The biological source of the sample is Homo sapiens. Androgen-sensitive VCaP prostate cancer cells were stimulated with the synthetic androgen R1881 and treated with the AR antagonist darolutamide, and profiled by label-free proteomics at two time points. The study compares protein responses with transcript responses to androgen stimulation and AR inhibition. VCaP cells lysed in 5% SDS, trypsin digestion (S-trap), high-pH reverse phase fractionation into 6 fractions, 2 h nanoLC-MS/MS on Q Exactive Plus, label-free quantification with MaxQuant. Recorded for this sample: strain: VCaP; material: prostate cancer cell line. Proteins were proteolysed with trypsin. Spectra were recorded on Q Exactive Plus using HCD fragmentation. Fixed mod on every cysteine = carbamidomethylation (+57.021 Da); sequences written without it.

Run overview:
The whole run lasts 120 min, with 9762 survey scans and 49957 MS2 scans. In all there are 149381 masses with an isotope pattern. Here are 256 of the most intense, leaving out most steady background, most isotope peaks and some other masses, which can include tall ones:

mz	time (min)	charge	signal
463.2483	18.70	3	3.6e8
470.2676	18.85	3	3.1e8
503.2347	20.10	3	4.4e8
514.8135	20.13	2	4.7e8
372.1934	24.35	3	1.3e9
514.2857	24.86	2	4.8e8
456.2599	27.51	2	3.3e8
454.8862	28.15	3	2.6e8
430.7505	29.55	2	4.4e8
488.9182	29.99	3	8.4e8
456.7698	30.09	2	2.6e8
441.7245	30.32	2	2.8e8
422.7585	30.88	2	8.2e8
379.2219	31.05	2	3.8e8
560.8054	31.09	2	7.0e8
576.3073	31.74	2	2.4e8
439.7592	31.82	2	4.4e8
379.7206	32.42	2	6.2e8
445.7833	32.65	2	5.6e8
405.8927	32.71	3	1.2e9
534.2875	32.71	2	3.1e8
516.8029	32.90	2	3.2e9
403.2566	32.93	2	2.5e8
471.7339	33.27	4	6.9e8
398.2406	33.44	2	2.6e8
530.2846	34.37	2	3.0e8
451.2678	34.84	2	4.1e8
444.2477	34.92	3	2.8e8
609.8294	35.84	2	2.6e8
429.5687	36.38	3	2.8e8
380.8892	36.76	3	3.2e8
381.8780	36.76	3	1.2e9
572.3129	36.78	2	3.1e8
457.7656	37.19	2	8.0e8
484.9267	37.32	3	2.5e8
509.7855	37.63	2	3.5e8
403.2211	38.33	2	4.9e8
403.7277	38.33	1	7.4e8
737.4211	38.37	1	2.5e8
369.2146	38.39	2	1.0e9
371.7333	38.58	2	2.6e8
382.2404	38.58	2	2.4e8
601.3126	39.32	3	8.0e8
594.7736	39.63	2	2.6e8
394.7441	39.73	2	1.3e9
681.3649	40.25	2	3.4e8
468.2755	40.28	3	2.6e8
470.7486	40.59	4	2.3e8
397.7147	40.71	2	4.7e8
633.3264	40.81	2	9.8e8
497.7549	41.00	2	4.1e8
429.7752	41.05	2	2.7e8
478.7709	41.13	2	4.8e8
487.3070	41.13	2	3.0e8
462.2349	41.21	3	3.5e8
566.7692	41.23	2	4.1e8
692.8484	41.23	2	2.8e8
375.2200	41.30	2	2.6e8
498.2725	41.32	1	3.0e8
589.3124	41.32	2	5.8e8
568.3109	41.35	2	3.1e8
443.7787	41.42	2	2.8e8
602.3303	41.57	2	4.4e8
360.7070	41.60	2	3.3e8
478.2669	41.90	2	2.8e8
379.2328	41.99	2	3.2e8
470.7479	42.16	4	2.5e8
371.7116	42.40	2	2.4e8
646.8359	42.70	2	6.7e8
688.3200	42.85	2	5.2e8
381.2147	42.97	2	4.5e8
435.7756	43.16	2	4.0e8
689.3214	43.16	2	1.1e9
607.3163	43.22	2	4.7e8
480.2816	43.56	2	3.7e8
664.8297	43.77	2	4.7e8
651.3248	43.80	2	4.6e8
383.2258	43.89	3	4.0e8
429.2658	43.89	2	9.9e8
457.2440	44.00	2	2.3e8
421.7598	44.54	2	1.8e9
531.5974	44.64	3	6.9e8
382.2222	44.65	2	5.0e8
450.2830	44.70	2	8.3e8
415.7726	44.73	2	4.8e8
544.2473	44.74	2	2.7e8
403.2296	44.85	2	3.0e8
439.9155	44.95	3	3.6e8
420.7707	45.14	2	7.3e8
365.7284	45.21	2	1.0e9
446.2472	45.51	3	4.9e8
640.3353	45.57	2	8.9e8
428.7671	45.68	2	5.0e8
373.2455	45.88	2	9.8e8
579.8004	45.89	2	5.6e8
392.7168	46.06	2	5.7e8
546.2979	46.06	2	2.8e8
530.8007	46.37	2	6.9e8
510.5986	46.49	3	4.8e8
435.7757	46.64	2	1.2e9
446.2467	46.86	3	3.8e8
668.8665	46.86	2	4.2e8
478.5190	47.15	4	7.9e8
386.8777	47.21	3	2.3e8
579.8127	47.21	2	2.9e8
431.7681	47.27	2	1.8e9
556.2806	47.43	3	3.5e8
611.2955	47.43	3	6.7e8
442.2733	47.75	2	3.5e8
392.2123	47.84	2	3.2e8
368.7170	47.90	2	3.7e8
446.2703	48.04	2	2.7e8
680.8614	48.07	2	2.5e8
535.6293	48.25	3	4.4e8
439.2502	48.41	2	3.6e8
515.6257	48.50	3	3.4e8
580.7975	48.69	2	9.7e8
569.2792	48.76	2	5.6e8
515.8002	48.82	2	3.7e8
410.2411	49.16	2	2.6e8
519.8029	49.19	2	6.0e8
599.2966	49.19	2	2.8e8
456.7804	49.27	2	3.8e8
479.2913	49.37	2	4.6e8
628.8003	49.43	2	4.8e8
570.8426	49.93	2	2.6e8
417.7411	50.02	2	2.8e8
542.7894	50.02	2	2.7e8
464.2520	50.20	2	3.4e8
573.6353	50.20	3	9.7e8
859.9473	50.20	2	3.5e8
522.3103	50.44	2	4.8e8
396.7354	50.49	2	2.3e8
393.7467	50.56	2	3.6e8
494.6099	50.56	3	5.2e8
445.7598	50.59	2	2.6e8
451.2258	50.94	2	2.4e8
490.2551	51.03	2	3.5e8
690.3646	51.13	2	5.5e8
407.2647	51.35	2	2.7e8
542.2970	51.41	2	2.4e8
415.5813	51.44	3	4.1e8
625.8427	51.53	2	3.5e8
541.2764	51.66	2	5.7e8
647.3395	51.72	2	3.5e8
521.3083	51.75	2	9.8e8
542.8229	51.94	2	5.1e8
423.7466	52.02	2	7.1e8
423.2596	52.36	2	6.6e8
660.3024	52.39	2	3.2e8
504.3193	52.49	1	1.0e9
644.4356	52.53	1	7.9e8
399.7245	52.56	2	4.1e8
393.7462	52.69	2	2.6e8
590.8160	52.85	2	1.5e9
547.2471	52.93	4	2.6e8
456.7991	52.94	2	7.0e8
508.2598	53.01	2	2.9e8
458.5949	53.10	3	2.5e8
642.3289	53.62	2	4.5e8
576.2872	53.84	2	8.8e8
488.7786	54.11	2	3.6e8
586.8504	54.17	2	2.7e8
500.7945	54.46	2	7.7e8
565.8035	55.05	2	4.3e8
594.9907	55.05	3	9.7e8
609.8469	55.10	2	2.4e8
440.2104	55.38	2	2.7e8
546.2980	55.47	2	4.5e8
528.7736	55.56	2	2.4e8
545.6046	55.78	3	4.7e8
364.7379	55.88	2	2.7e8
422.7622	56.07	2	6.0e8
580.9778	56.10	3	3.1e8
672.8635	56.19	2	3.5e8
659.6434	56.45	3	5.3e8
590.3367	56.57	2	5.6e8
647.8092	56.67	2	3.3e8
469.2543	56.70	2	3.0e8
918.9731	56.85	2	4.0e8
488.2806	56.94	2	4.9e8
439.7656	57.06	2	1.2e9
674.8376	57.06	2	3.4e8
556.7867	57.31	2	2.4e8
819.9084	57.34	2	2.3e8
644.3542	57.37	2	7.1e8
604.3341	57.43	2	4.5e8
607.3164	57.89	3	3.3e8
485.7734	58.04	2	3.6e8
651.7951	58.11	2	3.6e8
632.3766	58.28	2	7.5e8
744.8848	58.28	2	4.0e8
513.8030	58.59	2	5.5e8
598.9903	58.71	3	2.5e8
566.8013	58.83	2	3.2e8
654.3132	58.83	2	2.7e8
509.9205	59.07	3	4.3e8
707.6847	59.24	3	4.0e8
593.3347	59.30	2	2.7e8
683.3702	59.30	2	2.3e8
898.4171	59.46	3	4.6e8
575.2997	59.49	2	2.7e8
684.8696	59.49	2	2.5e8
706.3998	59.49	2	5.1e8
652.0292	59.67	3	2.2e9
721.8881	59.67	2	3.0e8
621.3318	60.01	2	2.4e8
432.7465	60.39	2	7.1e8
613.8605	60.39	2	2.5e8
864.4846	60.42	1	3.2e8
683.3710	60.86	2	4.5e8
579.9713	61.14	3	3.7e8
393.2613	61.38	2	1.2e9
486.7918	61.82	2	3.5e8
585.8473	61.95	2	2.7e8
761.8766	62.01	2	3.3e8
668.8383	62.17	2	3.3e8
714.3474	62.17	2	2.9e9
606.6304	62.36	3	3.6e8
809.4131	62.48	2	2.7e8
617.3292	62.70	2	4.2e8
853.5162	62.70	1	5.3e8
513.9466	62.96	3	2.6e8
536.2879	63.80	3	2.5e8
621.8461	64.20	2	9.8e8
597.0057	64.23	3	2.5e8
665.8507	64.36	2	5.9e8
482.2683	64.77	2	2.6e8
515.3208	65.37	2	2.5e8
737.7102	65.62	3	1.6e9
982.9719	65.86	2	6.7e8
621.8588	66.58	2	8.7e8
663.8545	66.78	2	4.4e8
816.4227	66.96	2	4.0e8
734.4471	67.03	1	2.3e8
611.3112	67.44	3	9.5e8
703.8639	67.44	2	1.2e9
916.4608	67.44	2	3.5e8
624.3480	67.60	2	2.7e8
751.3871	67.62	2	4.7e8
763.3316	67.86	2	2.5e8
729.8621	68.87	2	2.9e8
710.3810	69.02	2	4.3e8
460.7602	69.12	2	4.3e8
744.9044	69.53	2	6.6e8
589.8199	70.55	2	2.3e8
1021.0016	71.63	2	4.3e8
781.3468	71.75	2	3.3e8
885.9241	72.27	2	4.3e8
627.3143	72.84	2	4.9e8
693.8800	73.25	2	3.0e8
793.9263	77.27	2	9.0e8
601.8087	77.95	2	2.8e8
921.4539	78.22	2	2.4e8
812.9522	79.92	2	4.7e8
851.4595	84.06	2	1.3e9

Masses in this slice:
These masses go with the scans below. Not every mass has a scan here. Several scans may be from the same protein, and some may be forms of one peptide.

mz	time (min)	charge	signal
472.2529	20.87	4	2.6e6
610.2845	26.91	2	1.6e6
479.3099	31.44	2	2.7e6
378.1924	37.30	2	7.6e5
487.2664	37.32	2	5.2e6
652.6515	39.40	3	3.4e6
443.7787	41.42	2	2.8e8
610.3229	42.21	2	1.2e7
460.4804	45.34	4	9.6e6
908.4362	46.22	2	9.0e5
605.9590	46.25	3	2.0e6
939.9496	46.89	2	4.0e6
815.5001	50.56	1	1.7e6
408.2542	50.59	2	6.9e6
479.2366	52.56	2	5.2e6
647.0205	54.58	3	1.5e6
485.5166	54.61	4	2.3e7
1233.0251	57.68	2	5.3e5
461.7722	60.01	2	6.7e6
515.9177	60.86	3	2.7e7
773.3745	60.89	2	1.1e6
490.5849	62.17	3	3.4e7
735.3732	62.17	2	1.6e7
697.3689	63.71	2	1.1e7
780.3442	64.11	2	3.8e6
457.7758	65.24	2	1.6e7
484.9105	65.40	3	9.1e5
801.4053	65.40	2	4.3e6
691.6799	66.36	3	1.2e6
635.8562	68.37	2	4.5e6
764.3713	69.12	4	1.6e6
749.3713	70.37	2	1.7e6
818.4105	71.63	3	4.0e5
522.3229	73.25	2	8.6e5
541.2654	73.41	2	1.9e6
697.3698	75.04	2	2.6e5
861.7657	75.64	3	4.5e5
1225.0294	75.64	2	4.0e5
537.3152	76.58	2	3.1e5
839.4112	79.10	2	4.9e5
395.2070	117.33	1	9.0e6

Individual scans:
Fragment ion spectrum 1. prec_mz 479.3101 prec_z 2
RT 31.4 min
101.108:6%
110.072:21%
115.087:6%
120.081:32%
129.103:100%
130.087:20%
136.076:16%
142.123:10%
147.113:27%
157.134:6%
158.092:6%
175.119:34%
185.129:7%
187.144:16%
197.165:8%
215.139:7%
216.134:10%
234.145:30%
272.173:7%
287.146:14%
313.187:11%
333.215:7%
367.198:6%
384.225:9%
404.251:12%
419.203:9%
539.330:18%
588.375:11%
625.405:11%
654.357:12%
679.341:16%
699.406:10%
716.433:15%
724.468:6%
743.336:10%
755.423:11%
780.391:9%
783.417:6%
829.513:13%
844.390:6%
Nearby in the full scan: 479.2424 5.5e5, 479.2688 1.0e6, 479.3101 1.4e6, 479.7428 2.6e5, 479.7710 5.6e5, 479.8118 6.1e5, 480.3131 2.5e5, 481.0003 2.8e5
Suggested sequence: KLQAIAVSK
Posterior probability: 99%
From: PGAP2-interacting protein (CWH43, Q9H720)
What each peak is: y1 (147.113), y2 (234.145), y3 (333.215), y4 (404.251), y6 (588.375), y7 (716.433), y8 (829.513), b6 (625.405), b7 (724.468), y1-H2O (129.103), y1-NH3 (130.087), y2-H2O (216.134), y7-NH3 (699.406), a1 (101.108), int. LQA (313.187), int. QAIA (384.225)

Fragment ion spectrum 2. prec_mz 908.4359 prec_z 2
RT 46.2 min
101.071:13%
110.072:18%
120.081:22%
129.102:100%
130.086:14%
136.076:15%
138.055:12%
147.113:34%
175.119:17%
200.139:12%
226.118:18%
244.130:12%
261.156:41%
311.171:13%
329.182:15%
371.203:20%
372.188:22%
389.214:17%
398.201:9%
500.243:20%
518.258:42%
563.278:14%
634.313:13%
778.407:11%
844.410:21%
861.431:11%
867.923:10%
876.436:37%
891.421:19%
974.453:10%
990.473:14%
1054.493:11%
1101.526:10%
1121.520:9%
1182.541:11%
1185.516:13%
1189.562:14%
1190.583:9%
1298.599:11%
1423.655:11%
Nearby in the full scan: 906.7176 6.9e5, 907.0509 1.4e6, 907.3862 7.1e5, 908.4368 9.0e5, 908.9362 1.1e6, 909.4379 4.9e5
Suggested sequence: KAESFAQEM(+15.99)FIEQNK
Posterior probability: 99%
From: Shootin-1 (SHTN1, A0MZ66)
What each peak is: y1 (147.113), y2 (261.156), y3 (389.214), y4 (518.258), y6 (778.407), y8 (1054.493), y9 (1182.541), b2 (200.139), b3 (329.182), b5 (563.278), b6 (634.313), b8 (891.421), b10 (1185.516), b11 (1298.599), y1-H2O (129.102), y1-NH3 (130.086), y2-NH3 (244.130), y3-H2O (371.203), y3-NH3 (372.188), y4-H2O (500.243), b3-H2O (311.171), b4-H2O (398.201), b9-CH4SO (974.453), b10-CH4SO (1121.520), precursor-CH4SO++ (876.436), imm Q (101.071), imm F (120.081)

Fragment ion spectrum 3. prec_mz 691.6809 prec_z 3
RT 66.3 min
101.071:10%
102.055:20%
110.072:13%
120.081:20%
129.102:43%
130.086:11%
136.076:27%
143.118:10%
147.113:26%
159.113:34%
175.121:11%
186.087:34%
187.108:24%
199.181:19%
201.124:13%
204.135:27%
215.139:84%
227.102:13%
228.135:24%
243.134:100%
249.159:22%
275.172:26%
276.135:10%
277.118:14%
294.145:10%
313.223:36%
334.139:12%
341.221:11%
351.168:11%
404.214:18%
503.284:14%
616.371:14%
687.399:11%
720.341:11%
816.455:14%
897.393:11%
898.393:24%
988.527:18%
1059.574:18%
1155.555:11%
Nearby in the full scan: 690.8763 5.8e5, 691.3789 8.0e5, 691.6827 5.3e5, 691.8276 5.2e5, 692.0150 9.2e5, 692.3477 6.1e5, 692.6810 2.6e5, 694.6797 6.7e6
Suggested sequence: VSDDTVM(+15.99)HLATAEALVEAGK
Posterior probability: 99%
From: ADP-ribosylhydrolase ARH1 (ADPRH, P54922)
What each peak is: y1 (147.113), y2 (204.135), y3 (275.172), y4 (404.214), y5 (503.284), y6 (616.371), y7 (687.399), y8 (816.455), y10 (988.527), y11 (1059.574), b2 (187.108), y1-H2O (129.102), y1-NH3 (130.086), a2 (159.113), imm E (102.055), imm H (110.072)

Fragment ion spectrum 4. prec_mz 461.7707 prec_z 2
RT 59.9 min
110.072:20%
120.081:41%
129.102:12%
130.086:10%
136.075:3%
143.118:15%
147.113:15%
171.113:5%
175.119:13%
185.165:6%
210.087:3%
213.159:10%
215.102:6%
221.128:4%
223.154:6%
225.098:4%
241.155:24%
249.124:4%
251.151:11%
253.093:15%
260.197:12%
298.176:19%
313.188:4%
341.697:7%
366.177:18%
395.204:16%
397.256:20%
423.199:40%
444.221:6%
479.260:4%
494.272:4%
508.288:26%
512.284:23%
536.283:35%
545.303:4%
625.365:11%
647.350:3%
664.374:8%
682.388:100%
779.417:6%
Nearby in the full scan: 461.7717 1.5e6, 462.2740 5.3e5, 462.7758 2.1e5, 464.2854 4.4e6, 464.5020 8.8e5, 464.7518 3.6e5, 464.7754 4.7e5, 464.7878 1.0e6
Suggested sequence: (+27.99)-VIGIDHIK
Posterior probability: 85%
Lower-ranked matches: other (prob. 15%)
From: Protein-L-isoaspartate(D-aspartate) O-methyltransferase (PCMT1, P22061)
What each peak is: y1 (147.113), y2 (260.197), y3 (397.256), y4 (512.284), y5 (625.365), y5++ (313.188), y6 (682.388), y6++ (341.697), b2 (241.155), b3 (298.176), y1-H2O (129.102), y1-NH3 (130.086), y4-H2O (494.272), y6-H2O (664.374), a2 (213.159), int. IG-CO (143.118), int. IG (171.113), int. HI-CO (223.154), int. DH-CO (225.098), int. HI (251.151), int. DH (253.093), int. IDH (366.177), int. GIDH (423.199), int. IDHI (479.260), imm H (110.072)

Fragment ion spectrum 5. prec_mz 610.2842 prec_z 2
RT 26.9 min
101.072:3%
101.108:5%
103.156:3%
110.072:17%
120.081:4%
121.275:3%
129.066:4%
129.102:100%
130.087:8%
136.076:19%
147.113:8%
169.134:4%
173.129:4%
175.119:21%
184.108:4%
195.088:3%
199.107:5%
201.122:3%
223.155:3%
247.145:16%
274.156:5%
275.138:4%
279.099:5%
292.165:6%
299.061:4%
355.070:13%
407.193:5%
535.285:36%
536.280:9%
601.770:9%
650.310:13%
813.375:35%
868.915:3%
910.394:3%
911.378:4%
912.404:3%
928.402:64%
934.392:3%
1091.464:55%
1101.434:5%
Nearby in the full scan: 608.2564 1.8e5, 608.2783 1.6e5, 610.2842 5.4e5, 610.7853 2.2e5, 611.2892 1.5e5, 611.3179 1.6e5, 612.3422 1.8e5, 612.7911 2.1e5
Suggested sequence: KYDYDSSSVR
Posterior probability: 99%
From: Protein Niban 2 (NIBAN2, Q96TA1)
What each peak is: y1 (175.119), y5 (535.285), y6 (650.310), y7 (813.375), y8 (928.402), y9 (1091.464), b2 (292.165), b3 (407.193), y8-H2O (910.394), y8-NH3 (911.378), b2-H2O (274.156), b2-NH3 (275.138), a1 (101.108), precursor-NH3++ (601.770), int. YD (279.099), imm Y (136.076)

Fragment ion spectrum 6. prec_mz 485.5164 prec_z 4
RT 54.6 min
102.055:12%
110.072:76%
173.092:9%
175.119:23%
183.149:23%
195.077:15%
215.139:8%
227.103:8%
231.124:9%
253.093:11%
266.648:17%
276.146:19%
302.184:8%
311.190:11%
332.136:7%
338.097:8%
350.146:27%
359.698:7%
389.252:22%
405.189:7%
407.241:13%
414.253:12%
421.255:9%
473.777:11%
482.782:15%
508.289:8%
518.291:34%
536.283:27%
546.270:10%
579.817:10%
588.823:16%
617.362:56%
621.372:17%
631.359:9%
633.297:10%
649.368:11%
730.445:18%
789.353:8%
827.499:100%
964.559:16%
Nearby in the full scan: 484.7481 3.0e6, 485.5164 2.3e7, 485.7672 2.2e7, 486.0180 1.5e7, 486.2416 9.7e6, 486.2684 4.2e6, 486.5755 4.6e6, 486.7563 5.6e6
Suggested sequence: (+27.99)-KHLEINPDHPIVETLR
Posterior probability: 85%
Lower-ranked matches: other (prob. 15%)
From: Heat shock protein HSP 90-beta (HSP90AB1, P08238)
What each peak is: y1 (175.119), y3 (389.252), y4 (518.291), y5 (617.362), y6 (730.445), y7 (827.499), y7++ (414.253), y8 (964.559), y8++ (482.782), y10++ (588.823), b3 (407.241), b4 (536.283), b5 (649.368), y8-H2O++ (473.777), y10-H2O++ (579.817), b2-H2O (276.146), b5-H2O (631.359), a4 (508.289), a5 (621.372), int. TL (215.139), int. DH (253.093), int. PDH (350.146), imm E (102.055), imm H (110.072)

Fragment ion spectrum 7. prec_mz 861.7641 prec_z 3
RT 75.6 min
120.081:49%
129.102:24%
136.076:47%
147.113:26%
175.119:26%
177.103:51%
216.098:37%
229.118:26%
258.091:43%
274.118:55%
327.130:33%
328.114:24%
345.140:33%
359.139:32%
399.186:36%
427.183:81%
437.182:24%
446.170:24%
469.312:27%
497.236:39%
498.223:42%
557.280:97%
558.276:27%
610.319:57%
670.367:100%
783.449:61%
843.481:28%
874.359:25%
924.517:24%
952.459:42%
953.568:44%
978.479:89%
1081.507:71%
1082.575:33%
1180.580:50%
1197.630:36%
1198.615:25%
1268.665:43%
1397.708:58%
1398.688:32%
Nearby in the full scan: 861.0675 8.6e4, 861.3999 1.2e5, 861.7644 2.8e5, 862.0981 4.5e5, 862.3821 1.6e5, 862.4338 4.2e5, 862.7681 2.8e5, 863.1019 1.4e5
Suggested sequence: QSEVALPCTSIEADEGLIIGTHSR
Posterior probability: 99%
From: Biorientation of chromosomes in cell division protein 1-like 1 (BOD1L1, Q8NFC6)
What each peak is: y1 (175.119), y5 (557.280), y6 (670.367), y7 (783.449), y9 (953.568), y11 (1197.630), y12 (1268.665), y13 (1397.708), y18++ (978.479), b2 (216.098), b3 (345.140), y11-NH3 (1180.580), b3-H2O (327.130), b3-NH3 (328.114), b4-NH3 (427.183), b5-H2O (497.236), b5-NH3 (498.223), b6-H2O (610.319), int. EV (229.118), int. PC (258.091), int. PCT (359.139), int. PCTS (446.170)

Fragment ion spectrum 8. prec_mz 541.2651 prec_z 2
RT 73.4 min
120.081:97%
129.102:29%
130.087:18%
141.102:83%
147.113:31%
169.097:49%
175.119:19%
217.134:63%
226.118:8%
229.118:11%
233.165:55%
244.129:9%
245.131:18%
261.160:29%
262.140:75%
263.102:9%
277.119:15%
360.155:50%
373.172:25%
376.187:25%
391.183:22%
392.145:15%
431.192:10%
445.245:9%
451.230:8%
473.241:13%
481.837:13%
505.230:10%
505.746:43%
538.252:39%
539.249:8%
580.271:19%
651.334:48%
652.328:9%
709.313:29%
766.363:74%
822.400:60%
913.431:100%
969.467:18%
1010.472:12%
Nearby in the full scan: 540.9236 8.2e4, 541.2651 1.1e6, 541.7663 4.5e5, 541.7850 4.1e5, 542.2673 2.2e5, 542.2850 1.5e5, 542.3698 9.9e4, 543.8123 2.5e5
Suggested sequence: APFDLFEN(+0.98)K
Posterior probability: 98%
From: Heat shock protein HSP 90-beta (HSP90AB1, P08238) (or a close relative)
What each peak is: y1 (147.113), y2 (262.140), y3 (391.183), y4 (538.252), y5 (651.334), y6 (766.363), y7 (913.431), y8++ (505.746), b2 (169.097), b4 (431.192), y1-H2O (129.102), y1-NH3 (130.087), y2-H2O (244.129), y3-H2O (373.172), a2 (141.102), int. PF-CO (217.134), int. DL (229.118), int. LF-CO (233.165), int. PF (245.131), int. LF (261.160), int. FD (263.102), int. FE (277.119), int. PFD (360.155), int. FDL (376.187), int. FEN(+0.98) (392.145), int. PFDL (473.241), int. DLFE (505.230), imm F (120.081)

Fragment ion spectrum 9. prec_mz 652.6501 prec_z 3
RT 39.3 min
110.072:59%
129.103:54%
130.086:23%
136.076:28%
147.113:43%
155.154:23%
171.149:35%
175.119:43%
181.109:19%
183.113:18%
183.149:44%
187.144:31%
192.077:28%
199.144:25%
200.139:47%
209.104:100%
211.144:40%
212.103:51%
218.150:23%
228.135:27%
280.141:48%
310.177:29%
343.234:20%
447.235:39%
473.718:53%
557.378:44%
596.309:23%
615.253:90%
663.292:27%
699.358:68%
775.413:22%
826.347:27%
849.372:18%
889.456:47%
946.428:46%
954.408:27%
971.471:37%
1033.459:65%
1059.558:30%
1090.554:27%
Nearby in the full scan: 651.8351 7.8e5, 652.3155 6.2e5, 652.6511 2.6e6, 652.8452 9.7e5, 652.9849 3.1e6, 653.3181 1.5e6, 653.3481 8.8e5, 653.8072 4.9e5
Suggested sequence: AHAYGDPNAGLNSQLHYK
Posterior probability: 99%
From: Transcription factor 20 (TCF20, Q9UGU0)
What each peak is: y1 (147.113), y2 (310.177), y3 (447.235), y6 (775.413), y7 (889.456), y9 (1059.558), b2 (209.104), b3 (280.141), b6 (615.253), b8 (826.347), b10 (954.408), y1-H2O (129.103), y1-NH3 (130.086), a2 (181.109), int. LN-CO (200.139), int. PN (212.103), int. LN (228.135), imm H (110.072), imm Y (136.076)

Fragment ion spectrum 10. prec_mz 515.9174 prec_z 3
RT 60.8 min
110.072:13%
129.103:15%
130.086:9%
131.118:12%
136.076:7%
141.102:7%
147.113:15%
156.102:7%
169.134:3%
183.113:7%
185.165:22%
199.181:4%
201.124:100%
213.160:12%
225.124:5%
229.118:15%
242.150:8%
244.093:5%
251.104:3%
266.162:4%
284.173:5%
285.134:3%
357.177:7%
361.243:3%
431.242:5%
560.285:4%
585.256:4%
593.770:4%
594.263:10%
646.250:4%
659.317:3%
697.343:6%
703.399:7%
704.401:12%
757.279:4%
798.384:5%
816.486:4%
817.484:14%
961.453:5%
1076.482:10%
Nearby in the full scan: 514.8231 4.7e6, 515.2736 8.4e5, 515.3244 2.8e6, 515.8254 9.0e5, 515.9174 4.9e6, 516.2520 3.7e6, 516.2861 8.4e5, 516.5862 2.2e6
Suggested sequence: DILQDYTHEFHK
Posterior probability: 99%
From: Golgi SNAP receptor complex member 1 (GOSR1, O95249)
What each peak is: y1 (147.113), y2 (284.173), y3 (431.242), y4 (560.285), y5 (697.343), y6 (798.384), y7 (961.453), y8 (1076.482), y10++ (659.317), b2 (229.118), y1-H2O (129.103), y1-NH3 (130.086), y2-H2O (266.162), y9-H2O++ (593.770), y9-NH3++ (594.263), a2 (201.124), int. LQ (242.150), int. QD (244.093), int. FH (285.134), int. LQD (357.177), imm H (110.072), imm Y (136.076)

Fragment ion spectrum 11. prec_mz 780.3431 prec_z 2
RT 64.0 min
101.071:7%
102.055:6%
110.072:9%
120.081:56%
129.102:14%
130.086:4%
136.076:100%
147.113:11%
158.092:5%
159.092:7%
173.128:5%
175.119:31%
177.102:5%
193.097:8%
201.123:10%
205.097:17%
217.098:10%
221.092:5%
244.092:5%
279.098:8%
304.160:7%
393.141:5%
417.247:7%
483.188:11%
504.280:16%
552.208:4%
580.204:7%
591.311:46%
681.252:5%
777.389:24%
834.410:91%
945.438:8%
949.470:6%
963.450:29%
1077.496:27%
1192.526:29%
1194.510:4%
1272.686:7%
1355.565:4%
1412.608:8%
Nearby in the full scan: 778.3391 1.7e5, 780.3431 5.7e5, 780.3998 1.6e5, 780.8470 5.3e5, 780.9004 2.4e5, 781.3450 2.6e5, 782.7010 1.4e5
Suggested sequence: FGYDNEGWSSLER
Posterior probability: 99%
From: PGAP2-interacting protein (CWH43, Q9H720)
What each peak is: y1 (175.119), y2 (304.160), y3 (417.247), y4 (504.280), y5 (591.311), y6 (777.389), y7 (834.410), y8 (963.450), y9 (1077.496), y10 (1192.526), y12 (1412.608), b2 (205.097), b4 (483.188), y1-NH3 (158.092), y8-H2O (945.438), b5-NH3 (580.204), a2 (177.102), int. SL-CO (173.128), int. GY-CO (193.097), int. SL (201.123), int. GY (221.092), int. NE (244.092), int. YD (279.098), int. YDN (393.141), imm E (102.055), imm F (120.081), imm Y (136.076), imm W (159.092)

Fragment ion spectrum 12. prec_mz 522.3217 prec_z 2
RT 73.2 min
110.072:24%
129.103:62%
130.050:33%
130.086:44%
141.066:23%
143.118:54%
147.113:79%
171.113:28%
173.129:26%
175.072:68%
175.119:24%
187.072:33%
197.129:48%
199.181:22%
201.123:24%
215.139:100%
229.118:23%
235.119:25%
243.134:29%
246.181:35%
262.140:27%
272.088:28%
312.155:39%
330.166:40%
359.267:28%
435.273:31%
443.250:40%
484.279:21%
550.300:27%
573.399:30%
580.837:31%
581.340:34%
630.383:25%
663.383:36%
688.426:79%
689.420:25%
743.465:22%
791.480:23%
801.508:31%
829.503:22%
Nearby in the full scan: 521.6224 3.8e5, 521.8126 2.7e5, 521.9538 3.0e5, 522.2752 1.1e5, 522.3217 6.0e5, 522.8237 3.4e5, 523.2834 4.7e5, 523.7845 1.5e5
Suggested sequence: ELIDTILVK
Posterior probability: 99%
From: Baculoviral IAP repeat-containing protein 2 (BIRC2, Q13490) (or a close relative)
What each peak is: y1 (147.113), y2 (246.181), y3 (359.267), y5 (573.399), y6 (688.426), y7 (801.508), b2 (243.134), y1-H2O (129.103), y1-NH3 (130.086), a2 (215.139), int. IDT-H2O (312.155), int. IDT (330.166), int. LIDT (443.250)

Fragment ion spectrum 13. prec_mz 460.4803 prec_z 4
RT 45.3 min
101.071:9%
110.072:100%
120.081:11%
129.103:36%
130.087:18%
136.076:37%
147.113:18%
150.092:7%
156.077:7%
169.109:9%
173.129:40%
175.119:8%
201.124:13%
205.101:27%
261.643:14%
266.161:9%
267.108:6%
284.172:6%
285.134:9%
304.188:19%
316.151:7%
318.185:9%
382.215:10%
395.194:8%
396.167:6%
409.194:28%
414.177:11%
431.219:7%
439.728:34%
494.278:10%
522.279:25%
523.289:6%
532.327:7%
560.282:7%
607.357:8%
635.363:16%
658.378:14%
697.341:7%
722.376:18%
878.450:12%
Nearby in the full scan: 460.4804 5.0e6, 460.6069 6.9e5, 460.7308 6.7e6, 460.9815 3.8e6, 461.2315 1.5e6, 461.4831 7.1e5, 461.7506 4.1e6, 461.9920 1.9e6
Compared with scan 10, this peptide measures about 293.16 Da heavier. Recurring here: scan 10's y1, y2, y4 and y5. Moved by the same mass: scan 10's b2 to 522.279 (b4 here).
Suggested sequence: HRDILQDYTHEFHK
Posterior probability: 99%
From: Golgi SNAP receptor complex member 1 (GOSR1, O95249)
What each peak is: y1 (147.113), y2 (284.172), y4 (560.282), y5 (697.341), b3 (409.194), b3++ (205.101), b4 (522.279), b4++ (261.643), b5 (635.363), b5++ (318.185), b6++ (382.215), b7 (878.450), b7++ (439.728), y1-H2O (129.103), y1-NH3 (130.087), y2-H2O (266.161), b7-NH3++ (431.219), int. HE (267.108), int. FH (285.134), int. HEF-H2O (396.167), int. HEF (414.177), imm Q (101.071), imm H (110.072), imm F (120.081), imm Y (136.076)

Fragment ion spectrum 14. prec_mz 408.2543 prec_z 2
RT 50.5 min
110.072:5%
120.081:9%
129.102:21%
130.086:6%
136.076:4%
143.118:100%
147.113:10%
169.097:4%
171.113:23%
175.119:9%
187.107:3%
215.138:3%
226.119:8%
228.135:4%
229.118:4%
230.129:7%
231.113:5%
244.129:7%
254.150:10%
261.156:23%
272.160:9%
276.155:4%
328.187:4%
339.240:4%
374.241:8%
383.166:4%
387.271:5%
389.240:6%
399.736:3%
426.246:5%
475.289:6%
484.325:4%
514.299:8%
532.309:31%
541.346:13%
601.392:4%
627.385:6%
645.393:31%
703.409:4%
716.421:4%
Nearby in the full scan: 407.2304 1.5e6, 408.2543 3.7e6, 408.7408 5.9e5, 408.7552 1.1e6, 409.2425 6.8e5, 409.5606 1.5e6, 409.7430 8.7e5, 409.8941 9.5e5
Suggested sequence: GILGTLNK
Posterior probability: 99%
From: Shootin-1 (SHTN1, A0MZ66)
What each peak is: y1 (147.113), y2 (261.156), y3 (374.241), y4 (475.289), y5 (532.309), y6 (645.393), b2 (171.113), y1-H2O (129.102), y1-NH3 (130.086), y2-NH3 (244.129), y5-H2O (514.299), y6-H2O (627.385), a2 (143.118), precursor-NH3++ (399.736), int. TL (215.138), int. LN (228.135), int. LGT-H2O (254.150), int. LGT (272.160)

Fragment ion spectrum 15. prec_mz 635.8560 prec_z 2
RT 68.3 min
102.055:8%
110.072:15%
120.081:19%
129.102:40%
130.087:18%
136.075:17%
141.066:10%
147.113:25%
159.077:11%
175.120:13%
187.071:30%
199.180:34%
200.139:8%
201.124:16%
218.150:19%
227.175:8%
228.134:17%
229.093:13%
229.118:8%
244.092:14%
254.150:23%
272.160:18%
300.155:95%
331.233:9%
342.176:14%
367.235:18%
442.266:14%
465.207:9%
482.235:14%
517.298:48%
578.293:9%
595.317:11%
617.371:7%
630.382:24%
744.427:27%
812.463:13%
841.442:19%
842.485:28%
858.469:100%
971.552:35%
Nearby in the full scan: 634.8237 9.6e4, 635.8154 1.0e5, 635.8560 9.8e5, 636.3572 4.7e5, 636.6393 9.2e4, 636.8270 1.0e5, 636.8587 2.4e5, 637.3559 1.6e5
Suggested sequence: ADLINNLGT(+27.99)IAK
Posterior probability: 90%
From: Heat shock protein HSP 90-beta (HSP90AB1, P08238) (or a close relative)
What each peak is: y1 (147.113), y2 (218.150), y3 (331.233), y5 (517.298), y6 (630.382), y7 (744.427), y8 (858.469), y9 (971.552), b2 (187.071), b3 (300.155), y1-H2O (129.102), y1-NH3 (130.087), y2-H2O (200.139), y2-NH3 (201.124), y4-H2O (442.266), y8-NH3 (841.442), a2 (159.077), a3 (272.160), int. LI-CO (199.180), int. LI (227.175), int. IN (228.134), int. NN (229.093), int. DL (229.118), int. INN (342.176)

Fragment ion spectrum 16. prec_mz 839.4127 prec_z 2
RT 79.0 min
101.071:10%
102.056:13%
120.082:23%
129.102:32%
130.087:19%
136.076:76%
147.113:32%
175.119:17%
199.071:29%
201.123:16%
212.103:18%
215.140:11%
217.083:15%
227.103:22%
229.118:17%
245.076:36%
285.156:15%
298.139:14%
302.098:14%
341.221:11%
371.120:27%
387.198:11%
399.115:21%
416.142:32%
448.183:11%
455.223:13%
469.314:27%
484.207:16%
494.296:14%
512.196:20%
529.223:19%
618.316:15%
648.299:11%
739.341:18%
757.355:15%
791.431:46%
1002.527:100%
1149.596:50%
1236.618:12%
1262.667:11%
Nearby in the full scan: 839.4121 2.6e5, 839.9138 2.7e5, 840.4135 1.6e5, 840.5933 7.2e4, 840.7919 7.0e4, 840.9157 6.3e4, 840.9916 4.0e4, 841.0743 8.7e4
Suggested sequence: N(+0.98)EGNIFPNPEATFVK
Posterior probability: 95%
From: FACT complex subunit SPT16 (SUPT16H, Q9Y5B9)
What each peak is: y1 (147.113), y4 (494.296), y7 (791.431), y9 (1002.527), y10 (1149.596), y11 (1262.667), b2 (245.076), b3 (302.098), b4 (416.142), b5 (529.223), y1-H2O (129.102), y1-NH3 (130.087), b4-NH3 (399.115), b5-NH3 (512.196), a2 (217.083), int. PN (212.103), int. PE (227.103), int. GNI (285.156), int. PEA (298.139), imm E (102.056), imm F (120.082)

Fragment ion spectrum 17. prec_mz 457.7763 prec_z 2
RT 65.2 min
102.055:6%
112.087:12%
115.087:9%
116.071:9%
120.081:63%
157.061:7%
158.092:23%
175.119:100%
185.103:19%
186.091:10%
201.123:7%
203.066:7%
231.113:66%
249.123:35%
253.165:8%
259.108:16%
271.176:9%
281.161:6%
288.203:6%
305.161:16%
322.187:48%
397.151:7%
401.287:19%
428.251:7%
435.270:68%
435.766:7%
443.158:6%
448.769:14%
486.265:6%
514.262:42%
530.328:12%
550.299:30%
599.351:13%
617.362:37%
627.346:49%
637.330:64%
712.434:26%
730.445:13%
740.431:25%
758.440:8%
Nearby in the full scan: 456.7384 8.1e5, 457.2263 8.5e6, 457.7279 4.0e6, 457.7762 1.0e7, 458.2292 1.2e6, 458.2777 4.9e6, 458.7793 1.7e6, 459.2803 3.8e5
Suggested sequence: (+27.99)-RLSELLR
Posterior probability: 90%
From: Heat shock protein HSP 90-beta (HSP90AB1, P08238) (or a close relative)
What each peak is: y1 (175.119), y2 (288.203), y3 (401.287), y4 (530.328), y5 (617.362), y6 (730.445), b1 (185.103), b4 (514.262), b5 (627.346), b6 (740.431), y1-NH3 (158.092), y2-NH3 (271.176), y5-H2O (599.351), y6-H2O (712.434), b2-NH3 (281.161), b4-NH3++ (249.123), a4 (486.265), precursor-H2O++ (448.769), int. LS (201.123), imm E (102.055), imm R-NH3 (112.087)

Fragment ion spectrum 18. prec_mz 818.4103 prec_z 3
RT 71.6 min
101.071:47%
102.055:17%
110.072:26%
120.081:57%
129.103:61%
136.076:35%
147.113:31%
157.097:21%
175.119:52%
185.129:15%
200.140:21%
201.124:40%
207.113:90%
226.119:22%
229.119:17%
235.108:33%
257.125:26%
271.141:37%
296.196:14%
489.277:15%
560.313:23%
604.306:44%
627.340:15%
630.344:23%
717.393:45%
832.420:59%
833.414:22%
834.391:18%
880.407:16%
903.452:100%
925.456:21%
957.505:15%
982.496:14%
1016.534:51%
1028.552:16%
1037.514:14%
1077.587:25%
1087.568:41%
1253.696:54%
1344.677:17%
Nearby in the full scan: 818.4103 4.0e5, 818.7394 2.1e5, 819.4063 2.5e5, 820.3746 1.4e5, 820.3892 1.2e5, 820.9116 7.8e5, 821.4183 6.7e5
Suggested sequence: SFQQLTM(+15.99)EKEQALADLNSVER
Posterior probability: 99%
From: Transforming acidic coiled-coil-containing protein 1 (TACC1, O75410)
What each peak is: y1 (175.119), y6 (717.393), y7 (832.420), y8 (903.452), y9 (1016.534), y10 (1087.568), y12 (1344.677), b2 (235.108), b5 (604.306), b16++ (925.456), y18-NH3++ (1037.514), b7-H2O (834.391), a2 (207.113), int. AL (185.129), int. DL-CO (201.124), int. DL (229.119), int. QQ (257.125), imm Q (101.071), imm E (102.055), imm F (120.081)

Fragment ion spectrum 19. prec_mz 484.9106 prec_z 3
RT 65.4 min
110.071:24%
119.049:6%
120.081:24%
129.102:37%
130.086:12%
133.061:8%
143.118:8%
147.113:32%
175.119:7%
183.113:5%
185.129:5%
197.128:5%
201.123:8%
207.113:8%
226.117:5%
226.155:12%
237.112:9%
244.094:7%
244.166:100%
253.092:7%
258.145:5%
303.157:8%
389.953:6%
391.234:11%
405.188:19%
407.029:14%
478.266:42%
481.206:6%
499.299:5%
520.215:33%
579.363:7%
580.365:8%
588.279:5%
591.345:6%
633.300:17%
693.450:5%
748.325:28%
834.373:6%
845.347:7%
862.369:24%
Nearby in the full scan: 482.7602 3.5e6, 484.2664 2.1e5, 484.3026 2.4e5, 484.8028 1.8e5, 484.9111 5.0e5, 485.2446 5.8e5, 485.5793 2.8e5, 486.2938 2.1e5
Suggested sequence: N(-17.03)GIHDLDNISFPK
Posterior probability: 70%
Lower-ranked matches: other (prob. 30%)
From: Proteasome subunit beta type-2 (PSMB2, P49721), if the peptide is right
What each peak is: y1 (147.113), y2 (244.166), y3 (391.234), y4 (478.266), y5 (591.345), b4 (405.188), b5 (520.215), b6 (633.300), b7 (748.325), b8 (862.369), y1-H2O (129.102), y1-NH3 (130.086), y2-H2O (226.155), b8-NH3 (845.347), a8 (834.373), int. IS-H2O (183.113), int. IS (201.123), int. HD (253.092), int. HDLD (481.206), imm H (110.071), imm F (120.081)

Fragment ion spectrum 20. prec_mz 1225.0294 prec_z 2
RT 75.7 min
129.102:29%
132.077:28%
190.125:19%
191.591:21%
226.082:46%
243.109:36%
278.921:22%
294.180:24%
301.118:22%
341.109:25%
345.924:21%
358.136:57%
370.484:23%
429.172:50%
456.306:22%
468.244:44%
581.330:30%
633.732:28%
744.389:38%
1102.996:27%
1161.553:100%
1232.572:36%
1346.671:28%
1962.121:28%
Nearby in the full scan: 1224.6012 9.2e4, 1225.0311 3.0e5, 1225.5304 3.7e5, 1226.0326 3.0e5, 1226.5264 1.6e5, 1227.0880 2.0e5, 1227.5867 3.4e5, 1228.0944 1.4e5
Suggested sequence: NQDATEDTDVQNMNEYLSSFK
Posterior probability: 90%
From: Chromodomain-helicase-DNA-binding protein 3 (CHD3, Q12873)
What each peak is: y2 (294.180), y4 (468.244), y5 (581.330), y6 (744.389), y10 (1232.572), b2 (243.109), b3 (358.136), b4 (429.172), y1-H2O (129.102), b2-NH3 (226.082), b3-NH3 (341.109)

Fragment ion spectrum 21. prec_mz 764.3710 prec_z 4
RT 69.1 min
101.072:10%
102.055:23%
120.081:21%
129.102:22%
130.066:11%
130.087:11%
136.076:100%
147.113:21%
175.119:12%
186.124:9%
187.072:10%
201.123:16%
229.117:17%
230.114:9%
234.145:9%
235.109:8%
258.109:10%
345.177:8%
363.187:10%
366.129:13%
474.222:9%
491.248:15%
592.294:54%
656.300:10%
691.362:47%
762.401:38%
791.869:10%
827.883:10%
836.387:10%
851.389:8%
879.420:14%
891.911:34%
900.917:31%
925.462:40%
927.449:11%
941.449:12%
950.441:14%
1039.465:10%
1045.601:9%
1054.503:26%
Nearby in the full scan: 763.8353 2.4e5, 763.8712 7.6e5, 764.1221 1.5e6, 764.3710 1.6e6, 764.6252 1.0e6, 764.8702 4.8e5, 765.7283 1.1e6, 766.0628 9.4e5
Suggested sequence: EPGKFDLVYHNENGAEVVEYAVTQESK as its M+2 isotope
Posterior probability: 90%
From: Coilin (COIL, P38432)
What each peak is: y1 (147.113), y2 (234.145), y3 (363.187), y4 (491.248), y5 (592.294), y6 (691.362), y7 (762.401), y8 (925.462), y9 (1054.503), b15++ (836.387), b16++ (900.917), b17++ (950.441), y1-H2O (129.102), y1-NH3 (130.087), y3-H2O (345.177), y4-NH3 (474.222), b6-H2O (656.300), b14-H2O++ (791.869), b15-NH3++ (827.883), b16-H2O++ (891.911), b17-H2O++ (941.449), a1 (102.055), int. GK (186.124), int. VT (201.123), int. DL (229.117), int. TQ (230.114), int. YA (235.109), int. QE (258.109), imm Q (101.072), imm F (120.081), imm Y (136.076)

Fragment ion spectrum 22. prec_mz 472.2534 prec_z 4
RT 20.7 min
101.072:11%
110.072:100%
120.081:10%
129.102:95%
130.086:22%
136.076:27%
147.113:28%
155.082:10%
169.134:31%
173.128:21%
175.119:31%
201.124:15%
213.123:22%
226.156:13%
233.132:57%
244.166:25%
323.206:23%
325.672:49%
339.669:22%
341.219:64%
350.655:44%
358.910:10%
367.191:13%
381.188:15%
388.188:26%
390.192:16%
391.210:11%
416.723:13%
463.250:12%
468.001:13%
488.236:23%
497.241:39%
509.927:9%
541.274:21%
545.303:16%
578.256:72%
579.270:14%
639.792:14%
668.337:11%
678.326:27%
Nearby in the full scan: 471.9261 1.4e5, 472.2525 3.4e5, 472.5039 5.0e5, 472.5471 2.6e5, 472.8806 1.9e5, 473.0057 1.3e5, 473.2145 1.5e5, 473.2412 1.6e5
Suggested sequence: AERPSHTVDISSHKPPK
Posterior probability: 90%
From: Ras-related protein Rab-20 (RAB20, Q9NX57)
What each peak is: y1 (147.113), y2 (244.166), y3 (341.219), b5 (541.274), b6 (678.326), b6++ (339.669), b7++ (390.192), b9++ (497.241), y1-H2O (129.102), y1-NH3 (130.086), y2-H2O (226.156), y3-H2O (323.206), y10-H2O++ (545.303), b7-H2O++ (381.188), b9-H2O++ (488.236), imm H (110.072)

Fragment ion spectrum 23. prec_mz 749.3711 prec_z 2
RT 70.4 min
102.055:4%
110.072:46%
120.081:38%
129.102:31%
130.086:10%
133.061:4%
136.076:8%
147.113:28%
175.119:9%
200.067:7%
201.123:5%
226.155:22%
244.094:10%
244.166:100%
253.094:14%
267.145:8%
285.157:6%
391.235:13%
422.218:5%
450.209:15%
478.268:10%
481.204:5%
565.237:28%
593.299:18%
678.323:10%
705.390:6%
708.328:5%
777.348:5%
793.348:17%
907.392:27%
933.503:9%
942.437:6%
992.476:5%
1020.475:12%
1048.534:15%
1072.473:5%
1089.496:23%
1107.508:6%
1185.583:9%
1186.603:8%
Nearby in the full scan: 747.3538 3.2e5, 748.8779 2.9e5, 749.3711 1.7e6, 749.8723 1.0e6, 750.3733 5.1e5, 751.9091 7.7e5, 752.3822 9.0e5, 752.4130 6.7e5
Suggested sequence: (+27.99)-NGIHDLDNISFPK
Posterior probability: 85%
Lower-ranked matches: other (prob. 15%)
From: Proteasome subunit beta type-2 (PSMB2, P49721)
What each peak is: y1 (147.113), y2 (244.166), y3 (391.235), y4 (478.268), y6 (705.390), y8 (933.503), y9 (1048.534), y10 (1185.583), y10++ (593.299), b2 (200.067), b4 (450.209), b5 (565.237), b6 (678.323), b7 (793.348), b8 (907.392), b9 (1020.475), b10 (1107.508), y1-H2O (129.102), y1-NH3 (130.086), y2-H2O (226.155), b10-H2O (1089.496), a3 (285.157), a4 (422.218), a9 (992.476), int. IS (201.123), int. HD (253.094), int. HDLD (481.204), imm H (110.072), imm F (120.081)

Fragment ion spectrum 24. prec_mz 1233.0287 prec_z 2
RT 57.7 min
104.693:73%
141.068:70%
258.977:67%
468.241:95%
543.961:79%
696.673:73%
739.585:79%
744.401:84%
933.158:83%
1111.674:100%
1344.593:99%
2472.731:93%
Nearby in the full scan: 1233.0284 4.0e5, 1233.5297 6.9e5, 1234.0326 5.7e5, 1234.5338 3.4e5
Suggested sequence: NQDATEDTDVQNM(+15.99)NEYLSSFK
Posterior probability: 60%
Lower-ranked matches: other (prob. 40%)
From: Chromodomain-helicase-DNA-binding protein 3 (CHD3, Q12873), if the peptide is right
What each peak is: y4 (468.241), y6 (744.401)

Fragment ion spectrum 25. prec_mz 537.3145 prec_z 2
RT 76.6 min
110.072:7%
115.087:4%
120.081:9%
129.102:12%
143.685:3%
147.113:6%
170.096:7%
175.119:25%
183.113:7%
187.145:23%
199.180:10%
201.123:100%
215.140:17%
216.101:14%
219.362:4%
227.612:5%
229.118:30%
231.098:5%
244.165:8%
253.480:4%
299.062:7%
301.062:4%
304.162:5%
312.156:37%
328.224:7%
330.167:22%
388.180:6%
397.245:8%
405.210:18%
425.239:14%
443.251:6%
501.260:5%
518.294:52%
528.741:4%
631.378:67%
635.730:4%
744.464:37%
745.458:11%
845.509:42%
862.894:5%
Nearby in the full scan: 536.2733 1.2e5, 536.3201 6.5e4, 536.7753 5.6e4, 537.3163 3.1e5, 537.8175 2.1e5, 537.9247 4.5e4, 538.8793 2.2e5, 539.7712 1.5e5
Suggested sequence: DLTLLITER
Posterior probability: 99%
From: Protein shisa-4 (SHISA4, Q96DD7)
What each peak is: y1 (175.119), y2 (304.162), y3 (405.210), y4 (518.294), y5 (631.378), y6 (744.464), y7 (845.509), b2 (229.118), b3 (330.167), b4 (443.251), y3-NH3 (388.180), b3-H2O (312.156), b4-H2O (425.239), a2 (201.123), int. LT-CO (187.145), int. LT (215.140), int. TE (231.098), int. LTL (328.224)

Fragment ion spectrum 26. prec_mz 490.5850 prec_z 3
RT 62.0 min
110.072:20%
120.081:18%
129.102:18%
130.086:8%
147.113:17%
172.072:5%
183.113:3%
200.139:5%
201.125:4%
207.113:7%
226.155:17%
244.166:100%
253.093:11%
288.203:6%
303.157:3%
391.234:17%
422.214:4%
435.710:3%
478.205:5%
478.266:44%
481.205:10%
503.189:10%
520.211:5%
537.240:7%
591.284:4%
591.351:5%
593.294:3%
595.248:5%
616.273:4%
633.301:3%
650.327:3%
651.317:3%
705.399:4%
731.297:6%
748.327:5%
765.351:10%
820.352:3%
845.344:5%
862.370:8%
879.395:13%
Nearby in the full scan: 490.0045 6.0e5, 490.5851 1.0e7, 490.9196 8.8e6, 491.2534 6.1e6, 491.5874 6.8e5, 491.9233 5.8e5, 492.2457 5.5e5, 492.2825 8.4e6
Against scan 23, the neutral mass is about 27.99 Da lighter. Recurring here: scan 23's y1, y2, y3, y4, y6 and y10++. Shifted by that mass: scan 23's b2 to 172.072, b4 to 422.214, b5 to 537.240, b6 to 650.327, b7 to 765.351.
Suggested sequence: NGIHDLDNISFPK
Posterior probability: 99%
From: Proteasome subunit beta type-2 (PSMB2, P49721)
What each peak is: y1 (147.113), y2 (244.166), y3 (391.234), y4 (478.266), y5 (591.351), y6 (705.399), y10++ (593.294), b2 (172.072), b4 (422.214), b5 (537.240), b6 (650.327), b7 (765.351), b8 (879.395), y1-H2O (129.102), y1-NH3 (130.086), y2-H2O (226.155), b5-NH3 (520.211), b6-NH3 (633.301), b7-NH3 (748.327), b8-NH3 (862.370), int. IS-H2O (183.113), int. IS (201.125), int. HD (253.093), int. HDLD (481.205), imm H (110.072), imm F (120.081)

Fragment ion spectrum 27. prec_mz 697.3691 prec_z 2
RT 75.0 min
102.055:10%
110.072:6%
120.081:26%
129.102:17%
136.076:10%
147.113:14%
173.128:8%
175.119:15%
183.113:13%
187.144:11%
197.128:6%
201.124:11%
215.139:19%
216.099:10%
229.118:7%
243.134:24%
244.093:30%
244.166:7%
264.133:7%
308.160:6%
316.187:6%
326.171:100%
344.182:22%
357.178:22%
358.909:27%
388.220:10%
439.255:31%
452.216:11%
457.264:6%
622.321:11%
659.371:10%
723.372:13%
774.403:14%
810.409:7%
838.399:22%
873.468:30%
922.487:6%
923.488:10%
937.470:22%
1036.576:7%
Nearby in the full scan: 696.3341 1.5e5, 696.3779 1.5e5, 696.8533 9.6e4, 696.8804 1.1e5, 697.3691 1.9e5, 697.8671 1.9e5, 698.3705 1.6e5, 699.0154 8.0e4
Suggested sequence: (+27.99)-TLTIVDTGIGM(+15.99)TK
Posterior probability: 35%
Lower-ranked matches: (+27.99)-TLTLVDTGIGM(+15.99)TK (prob. 35%); TLT(+27.99)IVDTGIGM(+15.99)TK (prob. 15%); other (prob. 15%)
From: Heat shock protein HSP 90-beta (HSP90AB1, P08238) (or a close relative)
What each peak is, assuming the first: y1 (147.113), y4 (452.216), y6 (622.321), y7 (723.372), y8 (838.399), y9 (937.470), b2 (243.134), b3 (344.182), b4 (457.264), y1-H2O (129.102), y4-CH4SO (388.220), y7-CH4SO (659.371), y8-CH4SO (774.403), y9-CH4SO (873.468), b3-H2O (326.171), b4-H2O (439.255), a1 (102.055), a2 (215.139), a3 (316.187)

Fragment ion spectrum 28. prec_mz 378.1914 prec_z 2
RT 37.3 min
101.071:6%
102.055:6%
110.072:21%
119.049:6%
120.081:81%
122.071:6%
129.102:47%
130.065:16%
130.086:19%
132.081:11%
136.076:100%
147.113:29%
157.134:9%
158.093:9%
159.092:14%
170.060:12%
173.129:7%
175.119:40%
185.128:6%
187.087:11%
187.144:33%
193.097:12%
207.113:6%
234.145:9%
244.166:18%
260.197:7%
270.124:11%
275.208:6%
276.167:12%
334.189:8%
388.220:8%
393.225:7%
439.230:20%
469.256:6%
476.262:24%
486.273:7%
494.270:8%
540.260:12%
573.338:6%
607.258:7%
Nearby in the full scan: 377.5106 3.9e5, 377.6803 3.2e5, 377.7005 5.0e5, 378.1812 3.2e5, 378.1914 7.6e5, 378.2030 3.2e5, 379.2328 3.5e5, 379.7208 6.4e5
Suggested sequence: GYFPSGK
Posterior probability: 85%
Lower-ranked matches: other (prob. 15%)
From: Transcription factor 20 (TCF20, Q9UGU0)
What each peak is: y1 (147.113), y4 (388.220), y1-H2O (129.102), y1-NH3 (130.086), a2 (193.097), imm F (120.081), imm Y (136.076)

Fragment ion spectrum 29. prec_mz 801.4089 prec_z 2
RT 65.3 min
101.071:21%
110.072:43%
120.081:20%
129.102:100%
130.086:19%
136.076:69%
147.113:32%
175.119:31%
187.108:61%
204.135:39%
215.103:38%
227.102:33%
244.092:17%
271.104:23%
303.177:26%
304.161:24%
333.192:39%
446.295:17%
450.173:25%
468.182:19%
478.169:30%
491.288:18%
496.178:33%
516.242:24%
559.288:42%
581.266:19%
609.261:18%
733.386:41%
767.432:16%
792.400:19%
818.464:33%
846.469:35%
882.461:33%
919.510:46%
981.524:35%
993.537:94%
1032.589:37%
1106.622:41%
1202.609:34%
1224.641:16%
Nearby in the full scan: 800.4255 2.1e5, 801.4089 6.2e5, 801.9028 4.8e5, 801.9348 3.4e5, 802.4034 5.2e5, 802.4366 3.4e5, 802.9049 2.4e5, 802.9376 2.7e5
Suggested sequence: DVYDKVDYLSSLGK
Posterior probability: 99%
From: Flotillin-2 (FLOT2, Q14254)
What each peak is: y1 (147.113), y2 (204.135), y5 (491.288), y7 (767.432), y8 (882.461), y9 (981.524), y11 (1224.641), b2 (215.103), y1-H2O (129.102), y1-NH3 (130.086), a2 (187.108), precursor-H2O++ (792.400), imm Y (136.076)

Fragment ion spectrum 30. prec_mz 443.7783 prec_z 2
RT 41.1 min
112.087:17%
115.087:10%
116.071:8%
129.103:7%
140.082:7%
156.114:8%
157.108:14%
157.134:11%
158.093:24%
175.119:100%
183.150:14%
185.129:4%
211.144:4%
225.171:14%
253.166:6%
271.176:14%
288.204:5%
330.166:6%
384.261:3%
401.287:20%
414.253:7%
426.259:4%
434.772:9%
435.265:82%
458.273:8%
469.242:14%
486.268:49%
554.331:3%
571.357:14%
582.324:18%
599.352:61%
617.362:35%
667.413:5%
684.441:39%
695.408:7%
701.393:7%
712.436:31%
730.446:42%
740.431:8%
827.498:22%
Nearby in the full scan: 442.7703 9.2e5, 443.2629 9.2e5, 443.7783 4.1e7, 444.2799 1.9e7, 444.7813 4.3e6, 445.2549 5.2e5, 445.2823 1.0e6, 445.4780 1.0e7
Compared with scan 17, the neutral mass is about 28.00 Da lighter. Shared peaks include that scan's y1, y2, y3, y5 and y6. Shifted by that mass: that scan's b4 to 486.268, b5 to 599.352, b6 to 712.436.
Suggested sequence: RLSELLR
Posterior probability: 99%
From: Heat shock protein HSP 90-beta (HSP90AB1, P08238) (or a close relative)
What each peak is: y1 (175.119), y2 (288.204), y3 (401.287), y5 (617.362), y6 (730.446), b4 (486.268), b5 (599.352), b6 (712.436), y1-H2O (157.108), y1-NH3 (158.093), y2-NH3 (271.176), y3-NH3 (384.261), b2-NH3 (253.166), b4-NH3 (469.242), b5-NH3 (582.324), b6-NH3 (695.408), a4 (458.273), a5 (571.357), a6 (684.441), precursor-H2O++ (434.772), precursor-NH3++ (435.265), int. LSE (330.166), imm R-NH3 (112.087)

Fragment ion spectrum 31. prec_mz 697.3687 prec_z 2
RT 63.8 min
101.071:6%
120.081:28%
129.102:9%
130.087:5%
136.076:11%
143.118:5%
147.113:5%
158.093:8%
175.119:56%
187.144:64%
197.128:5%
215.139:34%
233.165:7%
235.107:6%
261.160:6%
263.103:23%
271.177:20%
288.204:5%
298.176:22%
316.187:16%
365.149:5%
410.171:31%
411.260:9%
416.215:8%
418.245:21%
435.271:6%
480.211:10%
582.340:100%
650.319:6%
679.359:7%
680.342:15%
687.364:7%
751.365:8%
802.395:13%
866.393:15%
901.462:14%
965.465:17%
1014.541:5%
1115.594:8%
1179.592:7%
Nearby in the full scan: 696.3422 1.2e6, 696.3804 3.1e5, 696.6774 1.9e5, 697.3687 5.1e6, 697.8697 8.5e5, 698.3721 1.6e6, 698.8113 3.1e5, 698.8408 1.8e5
Suggested sequence: TLTIVDTGIGM(+15.99)T(+27.99)K
Posterior probability: 45%
Lower-ranked matches: TLTLVDTGIGM(+15.99)T(+27.99)K (prob. 45%)
Leucine and isoleucine cannot be told apart here.
From: Heat shock protein HSP 90-beta (HSP90AB1, P08238) (or a close relative)
What each peak is, assuming the first: y1 (147.113), y4 (480.211), y6 (650.319), y7 (751.365), y8 (866.393), y9 (965.465), y11 (1179.592), b2 (215.139), b3 (316.187), y1-H2O (129.102), y1-NH3 (130.087), y4-CH4SO (416.215), y7-CH4SO (687.364), y8-CH4SO (802.395), y9-CH4SO (901.462), y10-CH4SO (1014.541), y11-CH4SO (1115.594), b2-H2O (197.128), b3-H2O (298.176), b4-H2O (411.260), a2 (187.144)

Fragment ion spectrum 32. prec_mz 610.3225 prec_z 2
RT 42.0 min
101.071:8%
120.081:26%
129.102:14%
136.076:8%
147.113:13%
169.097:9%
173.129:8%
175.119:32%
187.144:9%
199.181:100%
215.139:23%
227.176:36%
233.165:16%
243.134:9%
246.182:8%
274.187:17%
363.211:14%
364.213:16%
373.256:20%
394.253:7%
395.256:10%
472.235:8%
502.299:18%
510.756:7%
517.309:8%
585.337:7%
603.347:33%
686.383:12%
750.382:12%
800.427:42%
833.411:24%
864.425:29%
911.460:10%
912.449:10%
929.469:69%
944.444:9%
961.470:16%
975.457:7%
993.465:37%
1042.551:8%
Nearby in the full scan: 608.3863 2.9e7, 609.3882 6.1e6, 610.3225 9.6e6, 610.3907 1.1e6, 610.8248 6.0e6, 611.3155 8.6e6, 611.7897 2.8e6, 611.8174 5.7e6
Suggested sequence: LLENM(+15.99)TEVVR
Posterior probability: 99%
From: Pyridoxal-dependent decarboxylase domain-containing protein 1 (PDXDC1, Q6P996)
What each peak is: y1 (175.119), y2 (274.187), y3 (373.256), y4 (502.299), y5 (603.347), y6 (750.382), y7 (864.425), y8 (993.465), b2 (227.176), y5-H2O (585.337), y6-CH4SO (686.383), y7-CH4SO (800.427), y8-CH4SO (929.469), y8-H2O (975.457), y9-CH4SO (1042.551), a2 (199.181), int. LE-CO (215.139), int. LE (243.134)

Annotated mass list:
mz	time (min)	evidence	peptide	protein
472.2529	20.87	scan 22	AERPSHTVDISSHKPPK	RAB20
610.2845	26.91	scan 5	KYDYDSSSVR	NIBAN2
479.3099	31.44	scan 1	KLQAIAVSK	CWH43
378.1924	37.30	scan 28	GYFPSGK	TCF20
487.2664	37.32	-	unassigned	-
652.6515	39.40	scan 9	AHAYGDPNAGLNSQLHYK	TCF20
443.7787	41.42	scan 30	RLSELLR	HSP90AB1 (or a close relative)
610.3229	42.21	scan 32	LLENM(+15.99)TEVVR	PDXDC1
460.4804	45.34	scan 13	HRDILQDYTHEFHK	GOSR1
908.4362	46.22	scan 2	KAESFAQEM(+15.99)FIEQNK	SHTN1
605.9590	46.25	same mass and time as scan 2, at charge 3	KAESFAQEM(+15.99)FIEQNK	SHTN1
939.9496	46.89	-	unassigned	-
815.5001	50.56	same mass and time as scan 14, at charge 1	GILGTLNK	SHTN1
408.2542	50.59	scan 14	GILGTLNK	SHTN1
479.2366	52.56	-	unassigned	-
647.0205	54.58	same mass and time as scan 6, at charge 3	(+27.99)-KHLEINPDHPIVETLR	HSP90AB1
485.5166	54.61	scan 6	(+27.99)-KHLEINPDHPIVETLR	HSP90AB1
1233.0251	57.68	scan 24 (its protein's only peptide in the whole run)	NQDATEDTDVQNM(+15.99)NEYLSSFK (uncertain)	CHD3, if the peptide is right (rests on one peptide)
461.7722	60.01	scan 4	(+27.99)-VIGIDHIK	PCMT1
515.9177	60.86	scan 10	DILQDYTHEFHK	GOSR1
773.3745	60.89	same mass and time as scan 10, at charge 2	DILQDYTHEFHK	GOSR1
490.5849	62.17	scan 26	NGIHDLDNISFPK	PSMB2
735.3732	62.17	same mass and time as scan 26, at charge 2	NGIHDLDNISFPK	PSMB2
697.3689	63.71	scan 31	TLTIVDTGIGM(+15.99)T(+27.99)K (I or L uncertain)	HSP90AB1 (or a close relative)
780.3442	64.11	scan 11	FGYDNEGWSSLER	CWH43
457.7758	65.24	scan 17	(+27.99)-RLSELLR	HSP90AB1 (or a close relative)
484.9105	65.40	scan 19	N(-17.03)GIHDLDNISFPK (uncertain)	PSMB2, if the peptide is right
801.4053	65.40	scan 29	DVYDKVDYLSSLGK	FLOT2
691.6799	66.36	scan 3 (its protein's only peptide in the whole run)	VSDDTVM(+15.99)HLATAEALVEAGK	ADPRH (rests on one peptide)
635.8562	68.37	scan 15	ADLINNLGT(+27.99)IAK	HSP90AB1 (or a close relative)
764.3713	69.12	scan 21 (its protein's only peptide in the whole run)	EPGKFDLVYHNENGAEVVEYAVTQESK as its M+2 isotope	COIL (rests on one peptide)
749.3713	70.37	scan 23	(+27.99)-NGIHDLDNISFPK	PSMB2
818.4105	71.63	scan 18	SFQQLTM(+15.99)EKEQALADLNSVER	TACC1
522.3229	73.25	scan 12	ELIDTILVK	BIRC2 (or a close relative)
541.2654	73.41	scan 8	APFDLFEN(+0.98)K	HSP90AB1 (or a close relative)
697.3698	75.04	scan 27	(+27.99)-TLTIVDTGIGM(+15.99)TK (site uncertain)	HSP90AB1 (or a close relative)
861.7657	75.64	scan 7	QSEVALPCTSIEADEGLIIGTHSR	BOD1L1
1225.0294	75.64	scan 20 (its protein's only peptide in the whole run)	NQDATEDTDVQNMNEYLSSFK	CHD3 (rests on one peptide)
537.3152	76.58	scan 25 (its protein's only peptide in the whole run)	DLTLLITER	SHISA4 (rests on one peptide)
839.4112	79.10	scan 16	N(+0.98)EGNIFPNPEATFVK	SUPT16H
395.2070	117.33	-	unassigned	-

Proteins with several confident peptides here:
- Scans 1 and 11: 2 peptides of PGAP2-interacting protein (CWH43, Q9H720). These scans cover residues 437-449 and 559-567 of its 699 residues.
- Scans 2 and 14: 2 peptides of Shootin-1 (SHTN1, A0MZ66). These scans cover residues 230-244 and 451-458 of its 631 residues.
- Scans 6, 8, 15, 17, 27, 30 and 31: 5 peptides of Heat shock protein HSP 90-beta (HSP90AB1, P08238). These scans cover residues 83-107, 339-347, 450-456 and 624-639 of its 724 residues. 4 of the peptides could also come from a close relative.
- Scans 9 and 28: 2 peptides of Transcription factor 20 (TCF20, Q9UGU0). These scans cover residues 1069-1086 and 1532-1538 of its 1960 residues.
- Scans 10 and 13: 2 peptides of Golgi SNAP receptor complex member 1 (GOSR1, O95249). These scans cover residues 111-124 of its 250 residues.